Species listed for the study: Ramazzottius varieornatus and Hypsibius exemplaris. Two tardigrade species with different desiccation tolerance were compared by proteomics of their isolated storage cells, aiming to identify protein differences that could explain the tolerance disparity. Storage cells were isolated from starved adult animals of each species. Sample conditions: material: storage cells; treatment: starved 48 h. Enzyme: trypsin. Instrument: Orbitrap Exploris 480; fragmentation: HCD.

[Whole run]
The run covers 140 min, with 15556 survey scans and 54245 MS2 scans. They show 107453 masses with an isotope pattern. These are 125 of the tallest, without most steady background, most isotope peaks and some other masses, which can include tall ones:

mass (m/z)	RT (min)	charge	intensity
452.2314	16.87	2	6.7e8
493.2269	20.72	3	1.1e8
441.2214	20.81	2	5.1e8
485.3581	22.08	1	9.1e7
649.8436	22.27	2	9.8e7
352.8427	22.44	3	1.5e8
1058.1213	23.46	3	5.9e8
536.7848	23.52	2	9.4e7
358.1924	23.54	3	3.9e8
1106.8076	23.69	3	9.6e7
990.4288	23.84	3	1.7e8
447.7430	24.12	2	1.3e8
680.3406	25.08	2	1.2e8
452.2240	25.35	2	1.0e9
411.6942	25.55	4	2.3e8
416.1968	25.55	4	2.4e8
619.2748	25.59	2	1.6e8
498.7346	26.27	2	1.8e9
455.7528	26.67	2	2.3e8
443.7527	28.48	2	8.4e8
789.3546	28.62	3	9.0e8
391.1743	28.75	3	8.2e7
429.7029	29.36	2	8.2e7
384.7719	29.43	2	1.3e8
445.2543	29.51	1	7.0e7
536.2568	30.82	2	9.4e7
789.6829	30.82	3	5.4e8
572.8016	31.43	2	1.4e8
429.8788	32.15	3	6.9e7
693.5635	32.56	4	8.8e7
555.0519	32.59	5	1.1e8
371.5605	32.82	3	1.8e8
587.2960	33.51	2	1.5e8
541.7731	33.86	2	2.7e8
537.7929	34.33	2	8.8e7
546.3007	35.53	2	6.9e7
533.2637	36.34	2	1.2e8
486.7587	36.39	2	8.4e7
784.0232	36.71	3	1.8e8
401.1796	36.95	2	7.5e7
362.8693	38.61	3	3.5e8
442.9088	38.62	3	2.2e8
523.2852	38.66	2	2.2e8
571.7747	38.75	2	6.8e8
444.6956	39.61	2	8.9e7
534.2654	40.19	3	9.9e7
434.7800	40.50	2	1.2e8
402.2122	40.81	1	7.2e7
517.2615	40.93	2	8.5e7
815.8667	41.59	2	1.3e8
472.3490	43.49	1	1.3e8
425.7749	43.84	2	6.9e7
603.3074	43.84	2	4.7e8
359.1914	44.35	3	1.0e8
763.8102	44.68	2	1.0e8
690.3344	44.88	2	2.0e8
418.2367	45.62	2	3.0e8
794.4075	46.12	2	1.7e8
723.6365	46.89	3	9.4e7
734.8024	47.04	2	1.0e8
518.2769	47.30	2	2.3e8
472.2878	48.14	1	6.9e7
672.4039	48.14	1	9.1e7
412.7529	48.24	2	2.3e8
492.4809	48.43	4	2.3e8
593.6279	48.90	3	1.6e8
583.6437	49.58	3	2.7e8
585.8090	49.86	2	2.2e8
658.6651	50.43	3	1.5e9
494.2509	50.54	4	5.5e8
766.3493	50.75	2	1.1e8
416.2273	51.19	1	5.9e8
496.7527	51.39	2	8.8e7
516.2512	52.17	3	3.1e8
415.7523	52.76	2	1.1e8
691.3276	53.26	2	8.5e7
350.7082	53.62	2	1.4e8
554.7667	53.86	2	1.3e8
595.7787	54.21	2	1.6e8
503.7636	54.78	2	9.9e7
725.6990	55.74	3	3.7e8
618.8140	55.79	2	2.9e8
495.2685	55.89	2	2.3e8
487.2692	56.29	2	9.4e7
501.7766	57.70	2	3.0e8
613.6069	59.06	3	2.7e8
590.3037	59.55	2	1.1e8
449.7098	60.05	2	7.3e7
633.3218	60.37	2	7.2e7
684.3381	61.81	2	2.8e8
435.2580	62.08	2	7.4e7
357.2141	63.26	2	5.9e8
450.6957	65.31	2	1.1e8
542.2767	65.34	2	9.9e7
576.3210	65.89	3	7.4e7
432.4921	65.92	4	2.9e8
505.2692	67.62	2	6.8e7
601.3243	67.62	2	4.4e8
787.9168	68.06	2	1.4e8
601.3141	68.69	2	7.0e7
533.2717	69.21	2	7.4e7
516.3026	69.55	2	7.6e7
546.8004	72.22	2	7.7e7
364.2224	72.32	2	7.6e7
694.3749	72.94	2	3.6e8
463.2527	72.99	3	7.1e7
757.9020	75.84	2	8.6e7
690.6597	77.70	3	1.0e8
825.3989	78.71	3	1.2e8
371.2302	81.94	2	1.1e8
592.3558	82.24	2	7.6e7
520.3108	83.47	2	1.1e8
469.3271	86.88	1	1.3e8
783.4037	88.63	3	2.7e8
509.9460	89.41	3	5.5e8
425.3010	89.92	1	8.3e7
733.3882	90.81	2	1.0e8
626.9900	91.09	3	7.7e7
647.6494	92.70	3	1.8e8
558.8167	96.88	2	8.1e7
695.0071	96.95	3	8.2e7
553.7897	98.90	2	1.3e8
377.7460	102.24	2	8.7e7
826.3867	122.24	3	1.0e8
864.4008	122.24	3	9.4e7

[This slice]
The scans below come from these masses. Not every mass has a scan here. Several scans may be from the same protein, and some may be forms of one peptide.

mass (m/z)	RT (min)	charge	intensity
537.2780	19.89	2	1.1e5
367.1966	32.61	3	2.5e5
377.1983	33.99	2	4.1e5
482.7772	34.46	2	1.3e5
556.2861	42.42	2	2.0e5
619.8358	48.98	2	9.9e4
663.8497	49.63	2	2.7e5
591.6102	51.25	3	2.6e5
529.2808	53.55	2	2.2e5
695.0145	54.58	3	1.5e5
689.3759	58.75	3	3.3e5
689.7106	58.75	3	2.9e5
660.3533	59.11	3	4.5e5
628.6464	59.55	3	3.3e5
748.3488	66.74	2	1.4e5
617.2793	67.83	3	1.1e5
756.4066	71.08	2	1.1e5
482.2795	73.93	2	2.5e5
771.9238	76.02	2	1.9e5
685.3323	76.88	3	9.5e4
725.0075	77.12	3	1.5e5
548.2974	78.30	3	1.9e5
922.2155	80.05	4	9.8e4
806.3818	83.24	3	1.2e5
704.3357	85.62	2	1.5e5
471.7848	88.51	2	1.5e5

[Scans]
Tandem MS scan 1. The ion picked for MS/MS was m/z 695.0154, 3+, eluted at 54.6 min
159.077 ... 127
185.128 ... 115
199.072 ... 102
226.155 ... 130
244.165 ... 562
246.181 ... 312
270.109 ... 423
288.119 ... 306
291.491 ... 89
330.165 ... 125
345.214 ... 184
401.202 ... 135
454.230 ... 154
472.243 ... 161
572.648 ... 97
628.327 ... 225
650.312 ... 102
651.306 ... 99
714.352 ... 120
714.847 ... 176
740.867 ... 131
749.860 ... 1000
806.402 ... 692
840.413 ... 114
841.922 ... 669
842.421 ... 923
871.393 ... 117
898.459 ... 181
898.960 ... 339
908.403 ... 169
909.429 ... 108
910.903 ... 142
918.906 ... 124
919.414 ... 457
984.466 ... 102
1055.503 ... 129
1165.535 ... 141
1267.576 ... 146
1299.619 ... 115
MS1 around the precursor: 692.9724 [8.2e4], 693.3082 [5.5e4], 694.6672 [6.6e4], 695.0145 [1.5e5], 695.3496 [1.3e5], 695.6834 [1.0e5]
Marked peaks:
244.17  y2 +PK
345.21  y3 +T
628.33  y6 +APD
840.41  y8 +PD
1299.62  y12
650.31  y12++
749.86  y14++ +AQ
806.40  y15++ +I
841.92  y16++ +A
898.46  y17++ +L
159.08  b2 +AS
288.12  b3 +E
401.20  b4 +L
472.24  b5 +A
226.16  y2-H2O
270.11  b3-H2O
454.23  b5-H2O
185.13  int(LA)
330.17  int(SEL)
842.42  y16++ isotope
898.96  y17++ isotope
Likeliest peptide: ASELAIAQDTSRPDAPDTPK
Confidence: confident, 99%
Alternative assignments: none
Protein: Titin (RvY_00244, A0A1D1UFR1)

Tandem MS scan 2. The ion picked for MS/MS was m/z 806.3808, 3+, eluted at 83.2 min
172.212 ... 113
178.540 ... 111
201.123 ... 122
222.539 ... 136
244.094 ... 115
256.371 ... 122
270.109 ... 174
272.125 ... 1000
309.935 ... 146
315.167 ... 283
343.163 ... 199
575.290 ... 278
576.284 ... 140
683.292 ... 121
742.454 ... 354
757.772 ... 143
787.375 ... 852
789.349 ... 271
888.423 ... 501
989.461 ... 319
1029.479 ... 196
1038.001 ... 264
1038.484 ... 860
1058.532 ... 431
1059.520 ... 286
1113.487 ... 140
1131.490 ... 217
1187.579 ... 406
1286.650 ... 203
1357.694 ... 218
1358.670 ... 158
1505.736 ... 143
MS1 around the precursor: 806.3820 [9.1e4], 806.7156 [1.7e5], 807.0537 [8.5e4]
Marked peaks:
575.29  y4
787.38  y6 +PD
888.42  y7 +T
1058.53  y9 +GL
1187.58  y10 +E
1286.65  y11 +V
1357.69  y12 +A
989.46  y18++
1038.00  y19++ +P
272.13  b3 +VGD
343.16  b4 +A
683.29  b8
1131.49  b12
1029.48  y19-NH3++
1113.49  b12-H2O
315.17  a4
244.09  int(GDA)
270.11  int(PGD)
Likeliest peptide: VGDAPGDATEFAVEGLTPDHQYK
Confidence: confident, 99%
Alternative assignments: none
Protein: Titin (RvY_00244, A0A1D1UFR1)

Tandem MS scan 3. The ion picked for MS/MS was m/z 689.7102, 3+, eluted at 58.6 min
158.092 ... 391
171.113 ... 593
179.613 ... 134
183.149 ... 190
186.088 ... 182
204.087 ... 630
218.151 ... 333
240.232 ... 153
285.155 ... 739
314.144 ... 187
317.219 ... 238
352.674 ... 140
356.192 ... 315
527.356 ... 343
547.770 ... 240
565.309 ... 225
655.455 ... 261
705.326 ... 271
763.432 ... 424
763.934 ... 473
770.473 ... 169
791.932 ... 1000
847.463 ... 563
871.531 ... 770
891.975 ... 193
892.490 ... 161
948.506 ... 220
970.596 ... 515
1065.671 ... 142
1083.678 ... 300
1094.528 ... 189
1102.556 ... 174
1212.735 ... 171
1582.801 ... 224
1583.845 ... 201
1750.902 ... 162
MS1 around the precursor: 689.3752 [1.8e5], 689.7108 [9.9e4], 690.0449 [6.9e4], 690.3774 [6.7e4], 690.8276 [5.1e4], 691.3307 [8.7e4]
Marked peaks:
218.15  y2 +AK
317.22  y3 +V
527.36  y5 +PI
655.46  y6 +K
770.47  y7 +D
871.53  y8 +T
970.60  y9 +V
1083.68  y10 +L
1212.74  y11 +E
763.43  y14++ +PSE
791.93  y15++ +G
948.51  y18++ +NAQ
171.11  b2 +AV
285.16  b3 +N
356.19  b4 +A
1065.67  y10-H2O
847.46  y16-NH3++
158.09  int(NA-CO)
186.09  int(NA)
314.14  int(NAQ)
763.93  y14++ isotope
Likeliest peptide: AVNAQGPSEELVTDKPIVAK selected as M+1
Confidence: confident, 99%
Alternative assignments: none
Protein: Titin (RvY_00244, A0A1D1UFR1)

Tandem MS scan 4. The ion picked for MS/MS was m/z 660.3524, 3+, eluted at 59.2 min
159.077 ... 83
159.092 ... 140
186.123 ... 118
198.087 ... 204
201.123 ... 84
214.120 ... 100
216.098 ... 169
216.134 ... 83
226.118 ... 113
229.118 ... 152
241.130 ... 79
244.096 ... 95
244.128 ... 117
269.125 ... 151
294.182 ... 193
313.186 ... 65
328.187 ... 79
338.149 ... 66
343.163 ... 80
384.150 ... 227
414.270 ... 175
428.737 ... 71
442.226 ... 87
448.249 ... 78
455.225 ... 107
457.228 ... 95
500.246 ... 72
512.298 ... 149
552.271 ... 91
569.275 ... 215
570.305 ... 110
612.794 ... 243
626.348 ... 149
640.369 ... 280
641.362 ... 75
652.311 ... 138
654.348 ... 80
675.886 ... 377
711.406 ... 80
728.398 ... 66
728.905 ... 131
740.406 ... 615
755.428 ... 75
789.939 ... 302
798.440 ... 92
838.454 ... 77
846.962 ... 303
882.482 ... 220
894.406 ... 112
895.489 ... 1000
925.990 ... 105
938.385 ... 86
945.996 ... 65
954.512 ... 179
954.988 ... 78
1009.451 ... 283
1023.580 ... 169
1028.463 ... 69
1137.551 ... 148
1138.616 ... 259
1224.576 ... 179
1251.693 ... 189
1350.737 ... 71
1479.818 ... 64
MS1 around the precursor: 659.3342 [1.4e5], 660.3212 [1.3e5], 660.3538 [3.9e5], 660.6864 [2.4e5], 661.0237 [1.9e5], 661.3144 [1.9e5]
Marked peaks:
414.27  y4
640.37  y6 +PE
711.41  y7 +A
798.44  y8 +S
895.49  y9 +P
448.25  y9++
1023.58  y10 +K
512.30  y10++
1138.62  y11 +D
1251.69  y12 +L
626.35  y12++
675.89  y13++ +V
1479.82  y14 +E
740.41  y14++
789.94  y15++ +V
846.96  y16++ +N
882.48  y17++ +A
925.99  y18++ +S
954.51  y19++ +G
216.10  b3 +AGS
500.25  b6 +ANV
838.45  y16-NH3++
946.00  y19-NH3++
198.09  b3-H2O
269.13  b4-H2O
384.15  b5-NH3
654.35  prec-H2O+++
159.08  int(SA)
186.12  int(NV-CO)
201.12  int(VE-CO)
214.12  int(NV)
216.13  int(DK-CO)
229.12  int(VE)
244.13  int(DK)
313.19  int(KPS)
328.19  int(VEV)
343.16  int(NVE)
457.23  int(EVLD)
Likeliest peptide: AGSANVEVLDKPSAPEGPLK
Confidence: confident, 99%
Alternative assignments: none
Protein: Titin (RvY_00244, A0A1D1UFR1)

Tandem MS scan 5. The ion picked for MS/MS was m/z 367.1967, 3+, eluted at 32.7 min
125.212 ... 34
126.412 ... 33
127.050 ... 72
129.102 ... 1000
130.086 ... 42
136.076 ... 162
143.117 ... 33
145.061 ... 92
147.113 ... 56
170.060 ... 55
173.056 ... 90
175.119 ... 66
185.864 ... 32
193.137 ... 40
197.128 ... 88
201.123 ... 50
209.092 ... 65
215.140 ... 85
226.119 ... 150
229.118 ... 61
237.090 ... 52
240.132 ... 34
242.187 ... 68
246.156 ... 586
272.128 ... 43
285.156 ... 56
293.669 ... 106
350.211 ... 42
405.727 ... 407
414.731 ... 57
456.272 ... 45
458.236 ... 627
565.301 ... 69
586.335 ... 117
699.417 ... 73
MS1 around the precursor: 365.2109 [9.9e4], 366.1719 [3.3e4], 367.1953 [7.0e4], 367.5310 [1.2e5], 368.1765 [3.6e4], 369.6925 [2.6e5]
Marked peaks:
175.12  y1 +R
246.16  y2 +A
458.24  y4 +PD
586.34  y5 +K
293.67  y5++
699.42  y6 +I
350.21  y6++
414.73  y7++ +E
173.06  b2 +DG
272.13  b3 +V
285.16  y5-NH3++
405.73  y7-H2O++
145.06  a2
201.12  int(VE-CO)
229.12  int(VE)
242.19  int(IK)
Likeliest peptide: DGVEIKPDAR
Confidence: confident, 99%
Alternative assignments: none
Protein: Titin (RvY_00244, A0A1D1UFR1)

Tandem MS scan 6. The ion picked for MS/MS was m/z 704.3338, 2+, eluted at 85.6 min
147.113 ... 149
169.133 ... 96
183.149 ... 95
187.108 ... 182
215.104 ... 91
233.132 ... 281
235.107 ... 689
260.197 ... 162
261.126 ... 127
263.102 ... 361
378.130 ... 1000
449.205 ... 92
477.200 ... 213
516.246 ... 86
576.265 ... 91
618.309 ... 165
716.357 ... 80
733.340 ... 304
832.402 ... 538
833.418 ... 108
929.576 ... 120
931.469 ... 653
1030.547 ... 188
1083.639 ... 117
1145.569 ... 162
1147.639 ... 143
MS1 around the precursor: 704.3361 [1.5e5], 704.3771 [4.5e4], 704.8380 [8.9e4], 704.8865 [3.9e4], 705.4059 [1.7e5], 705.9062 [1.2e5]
Marked peaks:
147.11  y1 +K
260.20  y2 +I
618.31  y5 +NDE
733.34  y6 +D
832.40  y7 +V
931.47  y8 +V
1030.55  y9 +V
1145.57  y10 +D
263.10  b2 +DF
378.13  b3 +D
477.20  b4 +V
576.27  b5 +V
235.11  a2
449.21  a4
187.11  int(DV-CO)
215.10  int(DV)
Likeliest peptide: DFDVVVDNDEIK
Confidence: confident, 99%
Alternative assignments: none
Protein: Titin (RvY_00244, A0A1D1UFR1)

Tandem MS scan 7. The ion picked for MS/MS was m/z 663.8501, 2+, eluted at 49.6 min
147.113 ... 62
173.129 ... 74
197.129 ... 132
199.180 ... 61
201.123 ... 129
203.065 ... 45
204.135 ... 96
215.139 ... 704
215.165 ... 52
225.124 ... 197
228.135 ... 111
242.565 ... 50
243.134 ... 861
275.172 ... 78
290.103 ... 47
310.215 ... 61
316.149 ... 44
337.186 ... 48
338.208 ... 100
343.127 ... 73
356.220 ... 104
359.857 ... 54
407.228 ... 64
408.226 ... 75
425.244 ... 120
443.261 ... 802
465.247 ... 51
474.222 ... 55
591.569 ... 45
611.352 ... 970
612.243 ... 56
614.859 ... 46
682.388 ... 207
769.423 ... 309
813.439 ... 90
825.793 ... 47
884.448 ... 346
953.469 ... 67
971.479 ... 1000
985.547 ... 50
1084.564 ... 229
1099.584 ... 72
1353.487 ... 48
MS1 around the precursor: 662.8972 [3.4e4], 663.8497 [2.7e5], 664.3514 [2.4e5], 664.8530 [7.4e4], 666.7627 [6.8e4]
Marked peaks:
147.11  y1 +K
204.14  y2 +G
275.17  y3 +A
443.26  y5 +PA
611.35  y7 +PA
682.39  y8 +A
769.42  y9 +S
971.48  y11 +SD
1084.56  y12 +I
243.13  b2 +EL
356.22  b3 +I
884.45  b9
953.47  y11-H2O
225.12  b2-H2O
338.21  b3-H2O
425.24  b4-H2O
215.14  a2
173.13  int(IS-CO)
201.12  int(IS)
203.07  int(SD)
316.15  int(ISD)
337.19  int(APAP)
408.23  int(PAPAA)
465.25  int(PAPAAG)
Likeliest peptide: ELISDSAPAPAAGK
Confidence: confident, 99%
Alternative assignments: none
Protein: Titin (RvY_00244, A0A1D1UFR1)

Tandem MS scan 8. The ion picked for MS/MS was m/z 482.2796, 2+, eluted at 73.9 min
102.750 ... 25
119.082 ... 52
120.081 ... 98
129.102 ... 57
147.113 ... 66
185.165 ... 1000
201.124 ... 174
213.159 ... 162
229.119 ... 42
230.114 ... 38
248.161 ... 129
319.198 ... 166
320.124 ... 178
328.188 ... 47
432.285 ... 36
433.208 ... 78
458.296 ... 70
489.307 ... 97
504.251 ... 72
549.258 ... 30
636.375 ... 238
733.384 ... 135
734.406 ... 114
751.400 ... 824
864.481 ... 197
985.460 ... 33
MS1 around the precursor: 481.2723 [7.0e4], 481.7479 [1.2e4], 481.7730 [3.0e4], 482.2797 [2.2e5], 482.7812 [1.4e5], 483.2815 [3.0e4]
Marked peaks:
147.11  y1 +K
248.16  y2 +T
319.20  y3 +A
432.29  y4 +L
489.31  y5 +G
636.38  y6 +F
751.40  y7 +D
864.48  y8 +I
213.16  b2 +VI
328.19  b3 +D
129.10  y1-H2O
733.38  y7-H2O
185.17  a2
201.12  int(ID-CO)
229.12  int(ID)
320.12  int(DFG)
433.21  int(IDFG)
120.08  imm F
Likeliest peptide: VIDFGLATK
Confidence: confident, 99%
Alternative assignments: none
Protein: Titin (RvY_00244, A0A1D1UFR1)

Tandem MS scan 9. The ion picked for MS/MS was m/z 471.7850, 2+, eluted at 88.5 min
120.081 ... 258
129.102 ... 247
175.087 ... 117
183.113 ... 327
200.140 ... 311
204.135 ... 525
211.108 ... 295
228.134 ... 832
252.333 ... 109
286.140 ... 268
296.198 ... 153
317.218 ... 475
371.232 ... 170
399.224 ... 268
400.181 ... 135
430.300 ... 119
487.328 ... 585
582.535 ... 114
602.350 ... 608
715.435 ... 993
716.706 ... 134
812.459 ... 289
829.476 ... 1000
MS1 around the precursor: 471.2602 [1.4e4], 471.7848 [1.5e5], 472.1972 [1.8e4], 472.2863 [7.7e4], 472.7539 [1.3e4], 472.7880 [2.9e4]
Marked peaks:
204.14  y2 +GK
317.22  y3 +L
430.30  y4 +L
487.33  y5 +G
602.35  y6 +D
715.44  y7 +L
829.48  y8 +N
228.13  b2 +IN
129.10  y1-H2O
211.11  b2-NH3
200.14  a2
286.14  int(LDG)
399.22  int(LDGL)
400.18  int(NLDG)
Likeliest peptide: INLDGLLGK
Confidence: confident, 99%
Alternative assignments: none
Protein: Titin (RvY_00244, A0A1D1UFR1)

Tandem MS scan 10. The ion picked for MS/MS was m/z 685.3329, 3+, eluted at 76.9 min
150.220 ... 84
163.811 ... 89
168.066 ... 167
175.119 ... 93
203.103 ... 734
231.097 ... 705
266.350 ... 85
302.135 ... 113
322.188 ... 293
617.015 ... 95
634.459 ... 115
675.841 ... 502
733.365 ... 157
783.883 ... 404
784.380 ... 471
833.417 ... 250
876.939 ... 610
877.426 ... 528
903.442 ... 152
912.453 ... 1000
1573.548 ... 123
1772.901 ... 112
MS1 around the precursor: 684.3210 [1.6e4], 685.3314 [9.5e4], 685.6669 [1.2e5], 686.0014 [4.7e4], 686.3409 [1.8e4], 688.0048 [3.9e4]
Marked peaks:
175.12  y1 +R
322.19  y2 +F
675.84  y10++
733.37  y11++ +D
783.88  y12++ +T
833.42  y13++ +V
876.94  y14++ +S
912.45  y15++ +A
231.10  b2 +TE
302.14  b3 +A
903.44  y15-H2O++
203.10  a2
784.38  y12++ isotope
Likeliest peptide: TEASVTDLPERQEFEFR
Confidence: confident, 99%
Alternative assignments: none
Protein: Titin (RvY_00244, A0A1D1UFR1)

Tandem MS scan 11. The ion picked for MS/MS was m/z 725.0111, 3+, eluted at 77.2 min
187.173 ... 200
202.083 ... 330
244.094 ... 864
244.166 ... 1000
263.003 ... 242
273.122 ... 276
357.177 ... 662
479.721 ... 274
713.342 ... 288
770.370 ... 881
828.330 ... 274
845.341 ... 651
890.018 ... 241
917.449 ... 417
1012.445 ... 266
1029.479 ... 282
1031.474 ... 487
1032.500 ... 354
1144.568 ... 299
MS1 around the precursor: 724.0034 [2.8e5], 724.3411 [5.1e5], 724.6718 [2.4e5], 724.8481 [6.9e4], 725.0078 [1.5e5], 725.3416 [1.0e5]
Marked peaks:
244.17  y2 +PK
713.34  y7
357.18  y7++
770.37  y8 +G
917.45  y9 +F
1031.47  y10 +N
1144.57  y11 +L
202.08  b2 +NS
273.12  b3 +A
845.34  b9
1012.45  b11-NH3
Likeliest peptide: NSAGESNANIALNFGGPAEDPK
Confidence: probable, 90%
Alternative assignments: none
Protein: Titin (RvY_00244, A0A1D1UFR1)

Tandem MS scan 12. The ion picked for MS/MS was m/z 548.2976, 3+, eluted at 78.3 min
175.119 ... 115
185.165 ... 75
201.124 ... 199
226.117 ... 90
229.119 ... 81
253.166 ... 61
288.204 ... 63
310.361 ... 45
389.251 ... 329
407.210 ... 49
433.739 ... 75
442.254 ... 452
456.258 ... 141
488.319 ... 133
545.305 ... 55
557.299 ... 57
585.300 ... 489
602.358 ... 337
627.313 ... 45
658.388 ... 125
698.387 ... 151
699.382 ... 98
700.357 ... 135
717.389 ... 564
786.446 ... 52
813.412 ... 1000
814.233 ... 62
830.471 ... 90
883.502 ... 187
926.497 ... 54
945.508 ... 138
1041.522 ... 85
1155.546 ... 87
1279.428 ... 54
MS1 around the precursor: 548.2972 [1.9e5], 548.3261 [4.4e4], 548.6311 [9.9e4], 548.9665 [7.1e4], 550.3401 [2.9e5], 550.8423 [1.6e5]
Marked peaks:
175.12  y1 +R
288.20  y2 +L
389.25  y3 +T
488.32  y4 +V
602.36  y5 +N
717.39  y6 +D
830.47  y7 +I
945.51  y8 +D
456.26  b4
585.30  b5 +E
698.39  b6 +I
813.41  b7 +D
407.21  b7++
926.50  b8 +I
1041.52  b9 +D
699.38  y6-H2O
700.36  y6-NH3
253.17  b2-NH3
201.12  int(VT)
229.12  int(ID)
Likeliest peptide: LRADEIDIDNVTLR
Confidence: confident, 99%
Alternative assignments: none
Protein: Titin (RvY_00244, A0A1D1UFR1)

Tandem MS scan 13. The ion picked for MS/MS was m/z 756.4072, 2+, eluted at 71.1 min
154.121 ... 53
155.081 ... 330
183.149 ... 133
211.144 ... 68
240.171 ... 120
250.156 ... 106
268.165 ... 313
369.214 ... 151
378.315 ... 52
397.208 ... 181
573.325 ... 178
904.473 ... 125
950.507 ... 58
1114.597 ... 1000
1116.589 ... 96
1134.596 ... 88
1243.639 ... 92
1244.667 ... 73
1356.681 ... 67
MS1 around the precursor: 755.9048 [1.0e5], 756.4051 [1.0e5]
Marked peaks:
573.33  y5
1114.60  y10
1243.64  y11 +E
155.08  b2 +GP
268.17  b3 +L
397.21  b4 +E
250.16  b3-H2O
240.17  a3
369.21  a4
183.15  int(PL-CO)
211.14  int(PL)
Likeliest peptide: GPLEPIETTPESIK selected as M+1
Confidence: probable, 90%
Alternative assignments: none
Protein: Titin (RvY_00244, A0A1D1UFR1)

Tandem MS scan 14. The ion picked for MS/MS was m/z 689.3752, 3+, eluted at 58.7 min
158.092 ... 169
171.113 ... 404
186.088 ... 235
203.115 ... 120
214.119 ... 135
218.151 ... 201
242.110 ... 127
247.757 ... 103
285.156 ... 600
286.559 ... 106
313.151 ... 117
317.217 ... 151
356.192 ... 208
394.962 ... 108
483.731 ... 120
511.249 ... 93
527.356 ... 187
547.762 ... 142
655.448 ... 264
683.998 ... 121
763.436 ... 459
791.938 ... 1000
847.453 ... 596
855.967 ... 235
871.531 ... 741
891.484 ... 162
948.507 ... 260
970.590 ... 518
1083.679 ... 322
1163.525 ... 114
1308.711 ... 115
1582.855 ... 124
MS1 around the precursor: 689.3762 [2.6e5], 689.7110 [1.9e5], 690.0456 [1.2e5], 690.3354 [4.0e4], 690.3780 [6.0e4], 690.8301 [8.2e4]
Marked peaks:
218.15  y2 +AK
317.22  y3 +V
527.36  y5 +PI
655.45  y6 +K
871.53  y8 +TD
970.59  y9 +V
1083.68  y10 +L
763.44  y14++
1582.86  y15 +G
791.94  y15++
855.97  y16++ +Q
891.48  y17++ +A
948.51  y18++ +N
171.11  b2 +AV
285.16  b3 +N
356.19  b4 +A
847.45  y16-NH3++
158.09  int(NA-CO)
186.09  int(NA)
214.12  int(VN)
Likeliest peptide: AVNAQGPSEELVTDKPIVAK
Confidence: confident, 99%
Alternative assignments: none
Protein: Titin (RvY_00244, A0A1D1UFR1)

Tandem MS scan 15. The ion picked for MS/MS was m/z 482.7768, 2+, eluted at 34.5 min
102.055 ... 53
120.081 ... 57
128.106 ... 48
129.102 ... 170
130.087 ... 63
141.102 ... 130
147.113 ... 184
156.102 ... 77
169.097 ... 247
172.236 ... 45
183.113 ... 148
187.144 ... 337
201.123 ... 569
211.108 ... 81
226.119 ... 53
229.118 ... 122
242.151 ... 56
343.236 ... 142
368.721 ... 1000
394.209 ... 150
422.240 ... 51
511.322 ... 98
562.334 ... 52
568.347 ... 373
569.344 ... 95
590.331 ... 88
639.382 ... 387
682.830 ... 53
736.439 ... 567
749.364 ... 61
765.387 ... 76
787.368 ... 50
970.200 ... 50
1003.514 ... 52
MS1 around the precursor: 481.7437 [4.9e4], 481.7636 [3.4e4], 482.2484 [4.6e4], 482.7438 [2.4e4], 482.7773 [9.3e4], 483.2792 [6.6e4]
Marked peaks:
147.11  y1 +K
343.24  y3 +PV
511.32  y5 +PA
568.35  y6 +G
639.38  y7 +A
736.44  y8 +P
368.72  y8++
229.12  b2 +EV
129.10  y1-H2O
130.09  y1-NH3
211.11  b2-H2O
102.06  a1
201.12  a2
141.10  int(PA-CO)
169.10  int(PA)
226.12  int(PAG)
394.21  int(PAGPA)
Likeliest peptide: EVPAGPAPVK
Confidence: confident, 98%
Alternative assignments: none
Protein: Titin (RvY_00244, A0A1D1UFR1)

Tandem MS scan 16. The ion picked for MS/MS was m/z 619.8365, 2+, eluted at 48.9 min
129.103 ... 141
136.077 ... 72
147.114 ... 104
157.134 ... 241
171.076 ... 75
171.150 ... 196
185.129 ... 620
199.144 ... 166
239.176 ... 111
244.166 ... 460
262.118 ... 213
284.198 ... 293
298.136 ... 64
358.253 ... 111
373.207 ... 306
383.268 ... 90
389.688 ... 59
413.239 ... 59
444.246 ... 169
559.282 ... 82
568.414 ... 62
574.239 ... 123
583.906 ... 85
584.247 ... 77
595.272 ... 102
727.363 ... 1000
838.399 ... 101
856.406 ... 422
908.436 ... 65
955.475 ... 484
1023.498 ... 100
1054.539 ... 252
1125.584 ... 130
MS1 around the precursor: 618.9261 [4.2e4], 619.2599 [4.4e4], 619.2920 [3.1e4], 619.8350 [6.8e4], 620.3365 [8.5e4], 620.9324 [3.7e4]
Marked peaks:
147.11  y1 +K
373.21  y3 +PE
444.25  y4 +A
559.28  y5 +D
727.36  y7 +PA
856.41  y8 +E
955.48  y9 +V
1054.54  y10 +V
1125.58  y11 +A
185.13  b2 +IA
284.20  b3 +V
383.27  b4 +V
129.10  y1-H2O
838.40  y8-H2O
157.13  a2
171.15  int(VV-CO)
199.14  int(VV)
Likeliest peptide: IAVVEPADAPEK
Confidence: confident, 99%
Alternative assignments: none
Protein: Titin (RvY_00244, A0A1D1UFR1)

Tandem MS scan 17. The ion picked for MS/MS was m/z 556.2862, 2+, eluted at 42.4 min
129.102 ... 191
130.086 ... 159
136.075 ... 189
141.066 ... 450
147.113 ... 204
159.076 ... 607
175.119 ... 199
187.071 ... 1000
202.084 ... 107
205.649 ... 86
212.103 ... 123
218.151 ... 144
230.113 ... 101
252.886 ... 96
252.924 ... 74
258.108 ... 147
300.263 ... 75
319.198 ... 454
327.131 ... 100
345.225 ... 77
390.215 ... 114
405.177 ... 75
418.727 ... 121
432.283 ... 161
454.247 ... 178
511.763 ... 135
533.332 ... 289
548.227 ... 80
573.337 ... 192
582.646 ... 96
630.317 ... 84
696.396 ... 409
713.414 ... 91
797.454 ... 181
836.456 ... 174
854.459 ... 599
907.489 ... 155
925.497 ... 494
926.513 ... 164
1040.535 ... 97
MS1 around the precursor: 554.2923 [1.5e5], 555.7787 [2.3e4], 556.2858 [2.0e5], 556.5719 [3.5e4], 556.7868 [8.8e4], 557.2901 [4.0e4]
Marked peaks:
147.11  y1 +K
218.15  y2 +A
319.20  y3 +T
432.28  y4 +I
533.33  y5 +T
696.40  y6 +Y
797.45  y7 +T
854.46  y8 +G
925.50  y9 +A
1040.54  y10 +D
187.07  b2 +AD
258.11  b3 +A
129.10  y1-H2O
130.09  y1-NH3
390.22  y7-H2O++
836.46  y8-H2O
418.73  y8-H2O++
907.49  y9-H2O
454.25  y9-H2O++
511.76  y10-H2O++
159.08  a2
230.11  a3
136.08  imm Y
Likeliest peptide: ADAGTYTITAK
Confidence: confident, 99%
Alternative assignments: none
Protein: Titin (RvY_00244, A0A1D1UFR1)

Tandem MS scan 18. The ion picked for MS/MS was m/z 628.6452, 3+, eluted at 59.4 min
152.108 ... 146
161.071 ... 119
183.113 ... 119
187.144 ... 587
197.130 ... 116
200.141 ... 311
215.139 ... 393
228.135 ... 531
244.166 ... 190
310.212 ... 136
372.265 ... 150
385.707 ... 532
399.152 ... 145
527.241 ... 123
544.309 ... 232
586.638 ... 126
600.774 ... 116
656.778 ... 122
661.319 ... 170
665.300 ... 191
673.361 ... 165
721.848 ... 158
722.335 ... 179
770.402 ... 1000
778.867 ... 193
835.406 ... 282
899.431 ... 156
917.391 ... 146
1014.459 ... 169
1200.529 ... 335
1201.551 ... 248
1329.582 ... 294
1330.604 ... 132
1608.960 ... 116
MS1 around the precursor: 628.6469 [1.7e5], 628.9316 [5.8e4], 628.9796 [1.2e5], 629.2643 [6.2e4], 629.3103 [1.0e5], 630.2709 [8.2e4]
Marked peaks:
244.17  y2 +PK
372.27  y3 +K
544.31  y5 +GD
673.36  y6 +E
770.40  y7 +P
385.71  y7++
899.43  y8 +E
1014.46  y9 +D
1200.53  y11 +GE
600.77  y11++
1329.58  y12 +E
665.30  y12++
721.85  y13++ +I
778.87  y14++ +N
835.41  y15++ +L
215.14  b2 +LT
656.78  y12-NH3++
197.13  b2-H2O
310.21  b3-H2O
187.14  a2
200.14  int(LN-CO)
228.14  int(LN)
399.15  int(PEGD)
Likeliest peptide: LTLNIEGEDEPEGDKPK
Confidence: confident, 99%
Alternative assignments: none
Protein: Titin (RvY_00244, A0A1D1UFR1)

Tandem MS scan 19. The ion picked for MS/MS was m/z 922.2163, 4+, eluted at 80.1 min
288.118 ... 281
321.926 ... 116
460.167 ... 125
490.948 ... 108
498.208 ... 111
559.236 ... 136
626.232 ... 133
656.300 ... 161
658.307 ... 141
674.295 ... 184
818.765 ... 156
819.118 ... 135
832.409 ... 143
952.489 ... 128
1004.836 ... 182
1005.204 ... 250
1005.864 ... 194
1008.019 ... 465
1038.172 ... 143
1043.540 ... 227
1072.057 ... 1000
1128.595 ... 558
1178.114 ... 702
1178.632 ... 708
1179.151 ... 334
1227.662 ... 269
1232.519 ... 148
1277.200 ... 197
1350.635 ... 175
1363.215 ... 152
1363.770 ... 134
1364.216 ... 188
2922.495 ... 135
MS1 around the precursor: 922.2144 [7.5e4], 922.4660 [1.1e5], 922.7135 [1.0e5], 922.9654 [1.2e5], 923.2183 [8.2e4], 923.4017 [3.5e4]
Marked peaks:
832.41  y8
1008.02  y19++
1043.54  y20++ +A
1072.06  y21++ +G
1128.60  y22++ +L
1178.11  y23++ +V
1227.66  y24++ +V
818.77  y24+++
1277.20  y25++ +V
1363.22  y27++ +GD
1004.84  y30+++ +SAE
288.12  b3 +TGE
674.30  b7
1232.52  b13
656.30  b7-H2O
Likeliest peptide: TGESAEVSAEGDVVVLGAPARPEGPLEVHDVTANNAK
Confidence: probable, 90%
Alternative assignments: none
Protein: Titin (RvY_00244, A0A1D1UFR1)

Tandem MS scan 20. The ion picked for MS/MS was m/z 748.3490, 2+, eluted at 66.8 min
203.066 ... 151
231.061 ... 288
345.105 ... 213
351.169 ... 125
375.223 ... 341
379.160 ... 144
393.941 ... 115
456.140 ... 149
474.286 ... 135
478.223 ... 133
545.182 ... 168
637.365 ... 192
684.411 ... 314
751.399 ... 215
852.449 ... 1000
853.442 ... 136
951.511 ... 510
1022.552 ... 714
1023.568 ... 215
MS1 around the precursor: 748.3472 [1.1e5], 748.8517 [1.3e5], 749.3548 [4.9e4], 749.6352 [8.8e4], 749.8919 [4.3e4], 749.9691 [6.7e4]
Marked peaks:
375.22  y3 +VEK
474.29  y4 +V
637.37  y5 +Y
751.40  y6 +N
852.45  y7 +T
951.51  y8 +V
1022.55  y9 +A
231.06  b2 +DD
345.11  b4 +GG
545.18  b6 +EA
456.14  b5-H2O
203.07  a2
379.16  int(TNY)
Likeliest peptide: DDGGEAVTNYVVEK
Confidence: confident, 99%
Alternative assignments: none
Protein: Titin (RvY_00244, A0A1D1UFR1)

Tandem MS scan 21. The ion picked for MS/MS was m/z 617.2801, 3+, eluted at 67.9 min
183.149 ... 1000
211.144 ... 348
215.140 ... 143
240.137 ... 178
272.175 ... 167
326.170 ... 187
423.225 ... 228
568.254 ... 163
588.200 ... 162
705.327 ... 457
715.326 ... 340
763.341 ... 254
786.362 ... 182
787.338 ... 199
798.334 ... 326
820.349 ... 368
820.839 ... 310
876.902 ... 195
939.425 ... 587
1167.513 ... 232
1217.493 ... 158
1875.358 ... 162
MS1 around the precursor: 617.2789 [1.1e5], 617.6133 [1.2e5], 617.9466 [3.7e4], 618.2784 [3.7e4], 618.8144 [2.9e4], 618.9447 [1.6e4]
Marked peaks:
423.23  y3 +FEK
715.33  y5 +YE
939.43  y7 +SH
1167.51  y9 +DI
705.33  y12++ +GGQ
820.35  y14++ +DD
876.90  y15++ +L
211.14  b2 +PL
326.17  b3 +D
798.33  b8
568.25  b11++ +ISH
183.15  a2
Likeliest peptide: PLDDGGQDISHYEFEK
Confidence: confident, 99%
Alternative assignments: none
Protein: Titin (RvY_00244, A0A1D1UFR1)

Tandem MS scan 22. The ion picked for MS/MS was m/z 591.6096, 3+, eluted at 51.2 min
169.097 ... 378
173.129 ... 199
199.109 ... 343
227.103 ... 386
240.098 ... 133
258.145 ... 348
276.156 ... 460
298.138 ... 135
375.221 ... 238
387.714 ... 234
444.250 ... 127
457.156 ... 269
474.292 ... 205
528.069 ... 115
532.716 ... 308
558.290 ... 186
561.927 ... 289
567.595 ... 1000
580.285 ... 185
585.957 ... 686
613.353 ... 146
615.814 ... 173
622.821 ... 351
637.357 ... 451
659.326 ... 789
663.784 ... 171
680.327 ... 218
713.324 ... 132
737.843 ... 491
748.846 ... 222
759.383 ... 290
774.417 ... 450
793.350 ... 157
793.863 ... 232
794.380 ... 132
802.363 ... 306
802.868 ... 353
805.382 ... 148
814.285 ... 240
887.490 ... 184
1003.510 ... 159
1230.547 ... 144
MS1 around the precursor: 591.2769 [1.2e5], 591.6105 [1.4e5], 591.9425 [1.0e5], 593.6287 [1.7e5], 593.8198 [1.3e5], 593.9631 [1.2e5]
Marked peaks:
276.16  y2 +EK
375.22  y3 +V
474.29  y4 +V
637.36  y5 +Y
774.42  y6 +H
387.71  y6++
887.49  y7 +I
444.25  y7++
622.82  y11++
680.33  y12++ +D
737.84  y13++ +D
802.36  y14++ +E
567.60  y15+++ +P
169.10  b2 +AP
298.14  b3 +E
748.85  b14++
258.15  y2-H2O
793.35  y14-H2O++
793.86  y14-NH3++
199.11  int(PE-CO)
227.10  int(PE)
457.16  int(PEDD)
802.87  y14++ isotope
Likeliest peptide: APEDDGGQDIHYVVEK selected as M+1
Confidence: confident, 99%
Alternative assignments: none
Protein: Titin (RvY_00244, A0A1D1UFR1)

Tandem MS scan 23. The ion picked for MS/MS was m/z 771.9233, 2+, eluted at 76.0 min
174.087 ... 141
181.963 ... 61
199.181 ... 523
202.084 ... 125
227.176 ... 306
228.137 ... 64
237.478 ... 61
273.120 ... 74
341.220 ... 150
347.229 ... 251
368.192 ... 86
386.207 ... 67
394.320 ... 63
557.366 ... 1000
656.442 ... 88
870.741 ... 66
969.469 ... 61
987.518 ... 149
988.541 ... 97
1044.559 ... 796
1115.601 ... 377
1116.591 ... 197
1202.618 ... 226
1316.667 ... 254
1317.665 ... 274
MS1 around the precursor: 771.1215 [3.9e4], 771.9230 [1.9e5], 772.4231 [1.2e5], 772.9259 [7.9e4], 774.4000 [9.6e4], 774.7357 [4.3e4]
Marked peaks:
347.23  y3 +SIK
557.37  y5 +PI
656.44  y6 +V
987.52  y9 +SDE
1044.56  y10 +G
1115.60  y11 +A
1202.62  y12 +S
1316.67  y13 +N
227.18  b2 +LL
341.22  b3 +N
969.47  b10-NH3
199.18  a2
174.09  int(NS-CO)
202.08  int(NS)
273.12  int(NSA)
1317.67  y13 isotope
Likeliest peptide: LLNSAGSDEVPISIK
Confidence: confident, 99%
Alternative assignments: none
Protein: Titin (RvY_00244, A0A1D1UFR1)

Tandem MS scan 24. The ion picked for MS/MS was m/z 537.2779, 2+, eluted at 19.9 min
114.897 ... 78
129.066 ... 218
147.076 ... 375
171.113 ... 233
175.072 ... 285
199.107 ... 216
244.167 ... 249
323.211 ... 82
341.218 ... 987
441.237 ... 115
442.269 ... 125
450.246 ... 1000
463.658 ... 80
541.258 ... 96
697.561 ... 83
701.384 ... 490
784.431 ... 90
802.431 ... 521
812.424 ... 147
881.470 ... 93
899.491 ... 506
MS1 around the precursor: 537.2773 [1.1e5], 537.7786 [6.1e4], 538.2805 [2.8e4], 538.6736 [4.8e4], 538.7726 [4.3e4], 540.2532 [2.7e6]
Marked peaks:
244.17  y2 +PK
341.22  y3 +P
442.27  y4 +T
701.38  y7 +STA
802.43  y8 +T
899.49  y9 +P
450.25  y9++
175.07  b2 +SS
323.21  y3-H2O
784.43  y8-H2O
881.47  y9-H2O
441.24  y9-H2O++
147.08  a2
171.11  int(PT-CO)
199.11  int(PT)
Likeliest peptide: SSPTSTATPPK
Confidence: confident, 99%
Alternative assignments: none
Protein: Titin (RvY_00244, A0A1D1UFR1)

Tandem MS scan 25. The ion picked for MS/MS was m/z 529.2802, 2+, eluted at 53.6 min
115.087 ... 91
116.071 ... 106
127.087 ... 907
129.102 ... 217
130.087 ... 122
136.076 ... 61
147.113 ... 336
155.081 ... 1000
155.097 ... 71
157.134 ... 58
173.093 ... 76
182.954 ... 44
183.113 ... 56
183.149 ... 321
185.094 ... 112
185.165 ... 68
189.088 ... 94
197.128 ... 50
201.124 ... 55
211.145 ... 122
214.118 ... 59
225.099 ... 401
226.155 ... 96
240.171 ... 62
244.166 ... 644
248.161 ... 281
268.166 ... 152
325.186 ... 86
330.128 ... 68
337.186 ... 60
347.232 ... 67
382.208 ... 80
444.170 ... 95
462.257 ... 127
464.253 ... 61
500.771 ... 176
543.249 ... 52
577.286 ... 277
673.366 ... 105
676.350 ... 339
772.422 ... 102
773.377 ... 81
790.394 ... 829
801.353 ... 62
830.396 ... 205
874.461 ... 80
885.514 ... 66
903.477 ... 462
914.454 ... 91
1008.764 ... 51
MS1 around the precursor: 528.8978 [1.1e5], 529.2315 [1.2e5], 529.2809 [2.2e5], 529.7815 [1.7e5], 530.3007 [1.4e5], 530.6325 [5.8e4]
Marked peaks:
147.11  y1 +K
248.16  y2 +T
347.23  y3 +V
462.26  y4 +D
577.29  y5 +D
676.35  y6 +V
790.39  y7 +N
903.48  y8 +L
500.77  y9++ +P
155.08  b2 +GP
268.17  b3 +L
382.21  b4 +N
129.10  y1-H2O
130.09  y1-NH3
773.38  y7-NH3
464.25  b5-NH3
127.09  a2
240.17  a3
183.11  int(VT-H2O)
183.15  int(PL-CO)
201.12  int(VT)
211.15  int(PL)
214.12  int(NV)
325.19  int(PLN)
330.13  int(VDD)
444.17  int(NVDD)
Likeliest peptide: GPLNVDDVTK
Confidence: confident, 99%
Alternative assignments: none
Protein: Titin (RvY_00244, A0A1D1UFR1)

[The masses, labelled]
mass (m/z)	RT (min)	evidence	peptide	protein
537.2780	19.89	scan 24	SSPTSTATPPK	Titin (A0A1D1UFR1)
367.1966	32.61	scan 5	DGVEIKPDAR	Titin (A0A1D1UFR1)
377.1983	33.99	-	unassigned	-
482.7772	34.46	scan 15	EVPAGPAPVK	Titin (A0A1D1UFR1)
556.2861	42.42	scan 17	ADAGTYTITAK	Titin (A0A1D1UFR1)
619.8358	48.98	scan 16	IAVVEPADAPEK	Titin (A0A1D1UFR1)
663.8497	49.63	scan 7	ELISDSAPAPAAGK	Titin (A0A1D1UFR1)
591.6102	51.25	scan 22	APEDDGGQDIHYVVEK selected as M+1	Titin (A0A1D1UFR1)
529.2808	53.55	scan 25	GPLNVDDVTK	Titin (A0A1D1UFR1)
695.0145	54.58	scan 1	ASELAIAQDTSRPDAPDTPK	Titin (A0A1D1UFR1)
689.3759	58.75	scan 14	AVNAQGPSEELVTDKPIVAK	Titin (A0A1D1UFR1)
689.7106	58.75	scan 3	AVNAQGPSEELVTDKPIVAK selected as M+1	Titin (A0A1D1UFR1)
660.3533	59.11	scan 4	AGSANVEVLDKPSAPEGPLK	Titin (A0A1D1UFR1)
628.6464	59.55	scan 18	LTLNIEGEDEPEGDKPK	Titin (A0A1D1UFR1)
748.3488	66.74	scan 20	DDGGEAVTNYVVEK	Titin (A0A1D1UFR1)
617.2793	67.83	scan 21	PLDDGGQDISHYEFEK	Titin (A0A1D1UFR1)
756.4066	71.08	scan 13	GPLEPIETTPESIK selected as M+1	Titin (A0A1D1UFR1)
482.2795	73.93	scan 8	VIDFGLATK	Titin (A0A1D1UFR1)
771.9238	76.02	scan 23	LLNSAGSDEVPISIK	Titin (A0A1D1UFR1)
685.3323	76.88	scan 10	TEASVTDLPERQEFEFR	Titin (A0A1D1UFR1)
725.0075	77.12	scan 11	NSAGESNANIALNFGGPAEDPK	Titin (A0A1D1UFR1)
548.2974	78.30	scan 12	LRADEIDIDNVTLR	Titin (A0A1D1UFR1)
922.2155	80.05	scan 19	TGESAEVSAEGDVVVLGAPARPEGPLEVHDVTANNAK	Titin (A0A1D1UFR1)
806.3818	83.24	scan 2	VGDAPGDATEFAVEGLTPDHQYK	Titin (A0A1D1UFR1)
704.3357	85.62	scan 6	DFDVVVDNDEIK	Titin (A0A1D1UFR1)
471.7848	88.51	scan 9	INLDGLLGK	Titin (A0A1D1UFR1)

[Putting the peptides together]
- Scans 1, 2, 3, 4, 5, 6, 7, 8, 9, 10, 11, 12, 13, 14, 15, 16, 17, 18, 19, 20, 21, 22, 23, 24 and 25: 24 peptides of Titin (RvY_00244, A0A1D1UFR1). These scans cover residues 306-327, 380-391, 531-547, 1302-1312, 2161-2170, 2265-2276, 2294-2308, 2471-2480, 2607-2643, 2649-2664, 3085-3101, 3200-3210, 3303-3322, 3572-3594, 3823-3832, 3841-3856, 4101-4120, 4609-4617, 4892-4911, 5111-5124, 5130-5143, 5407-5420, 6575-6583 and 7049-7062 of its 7406 residues.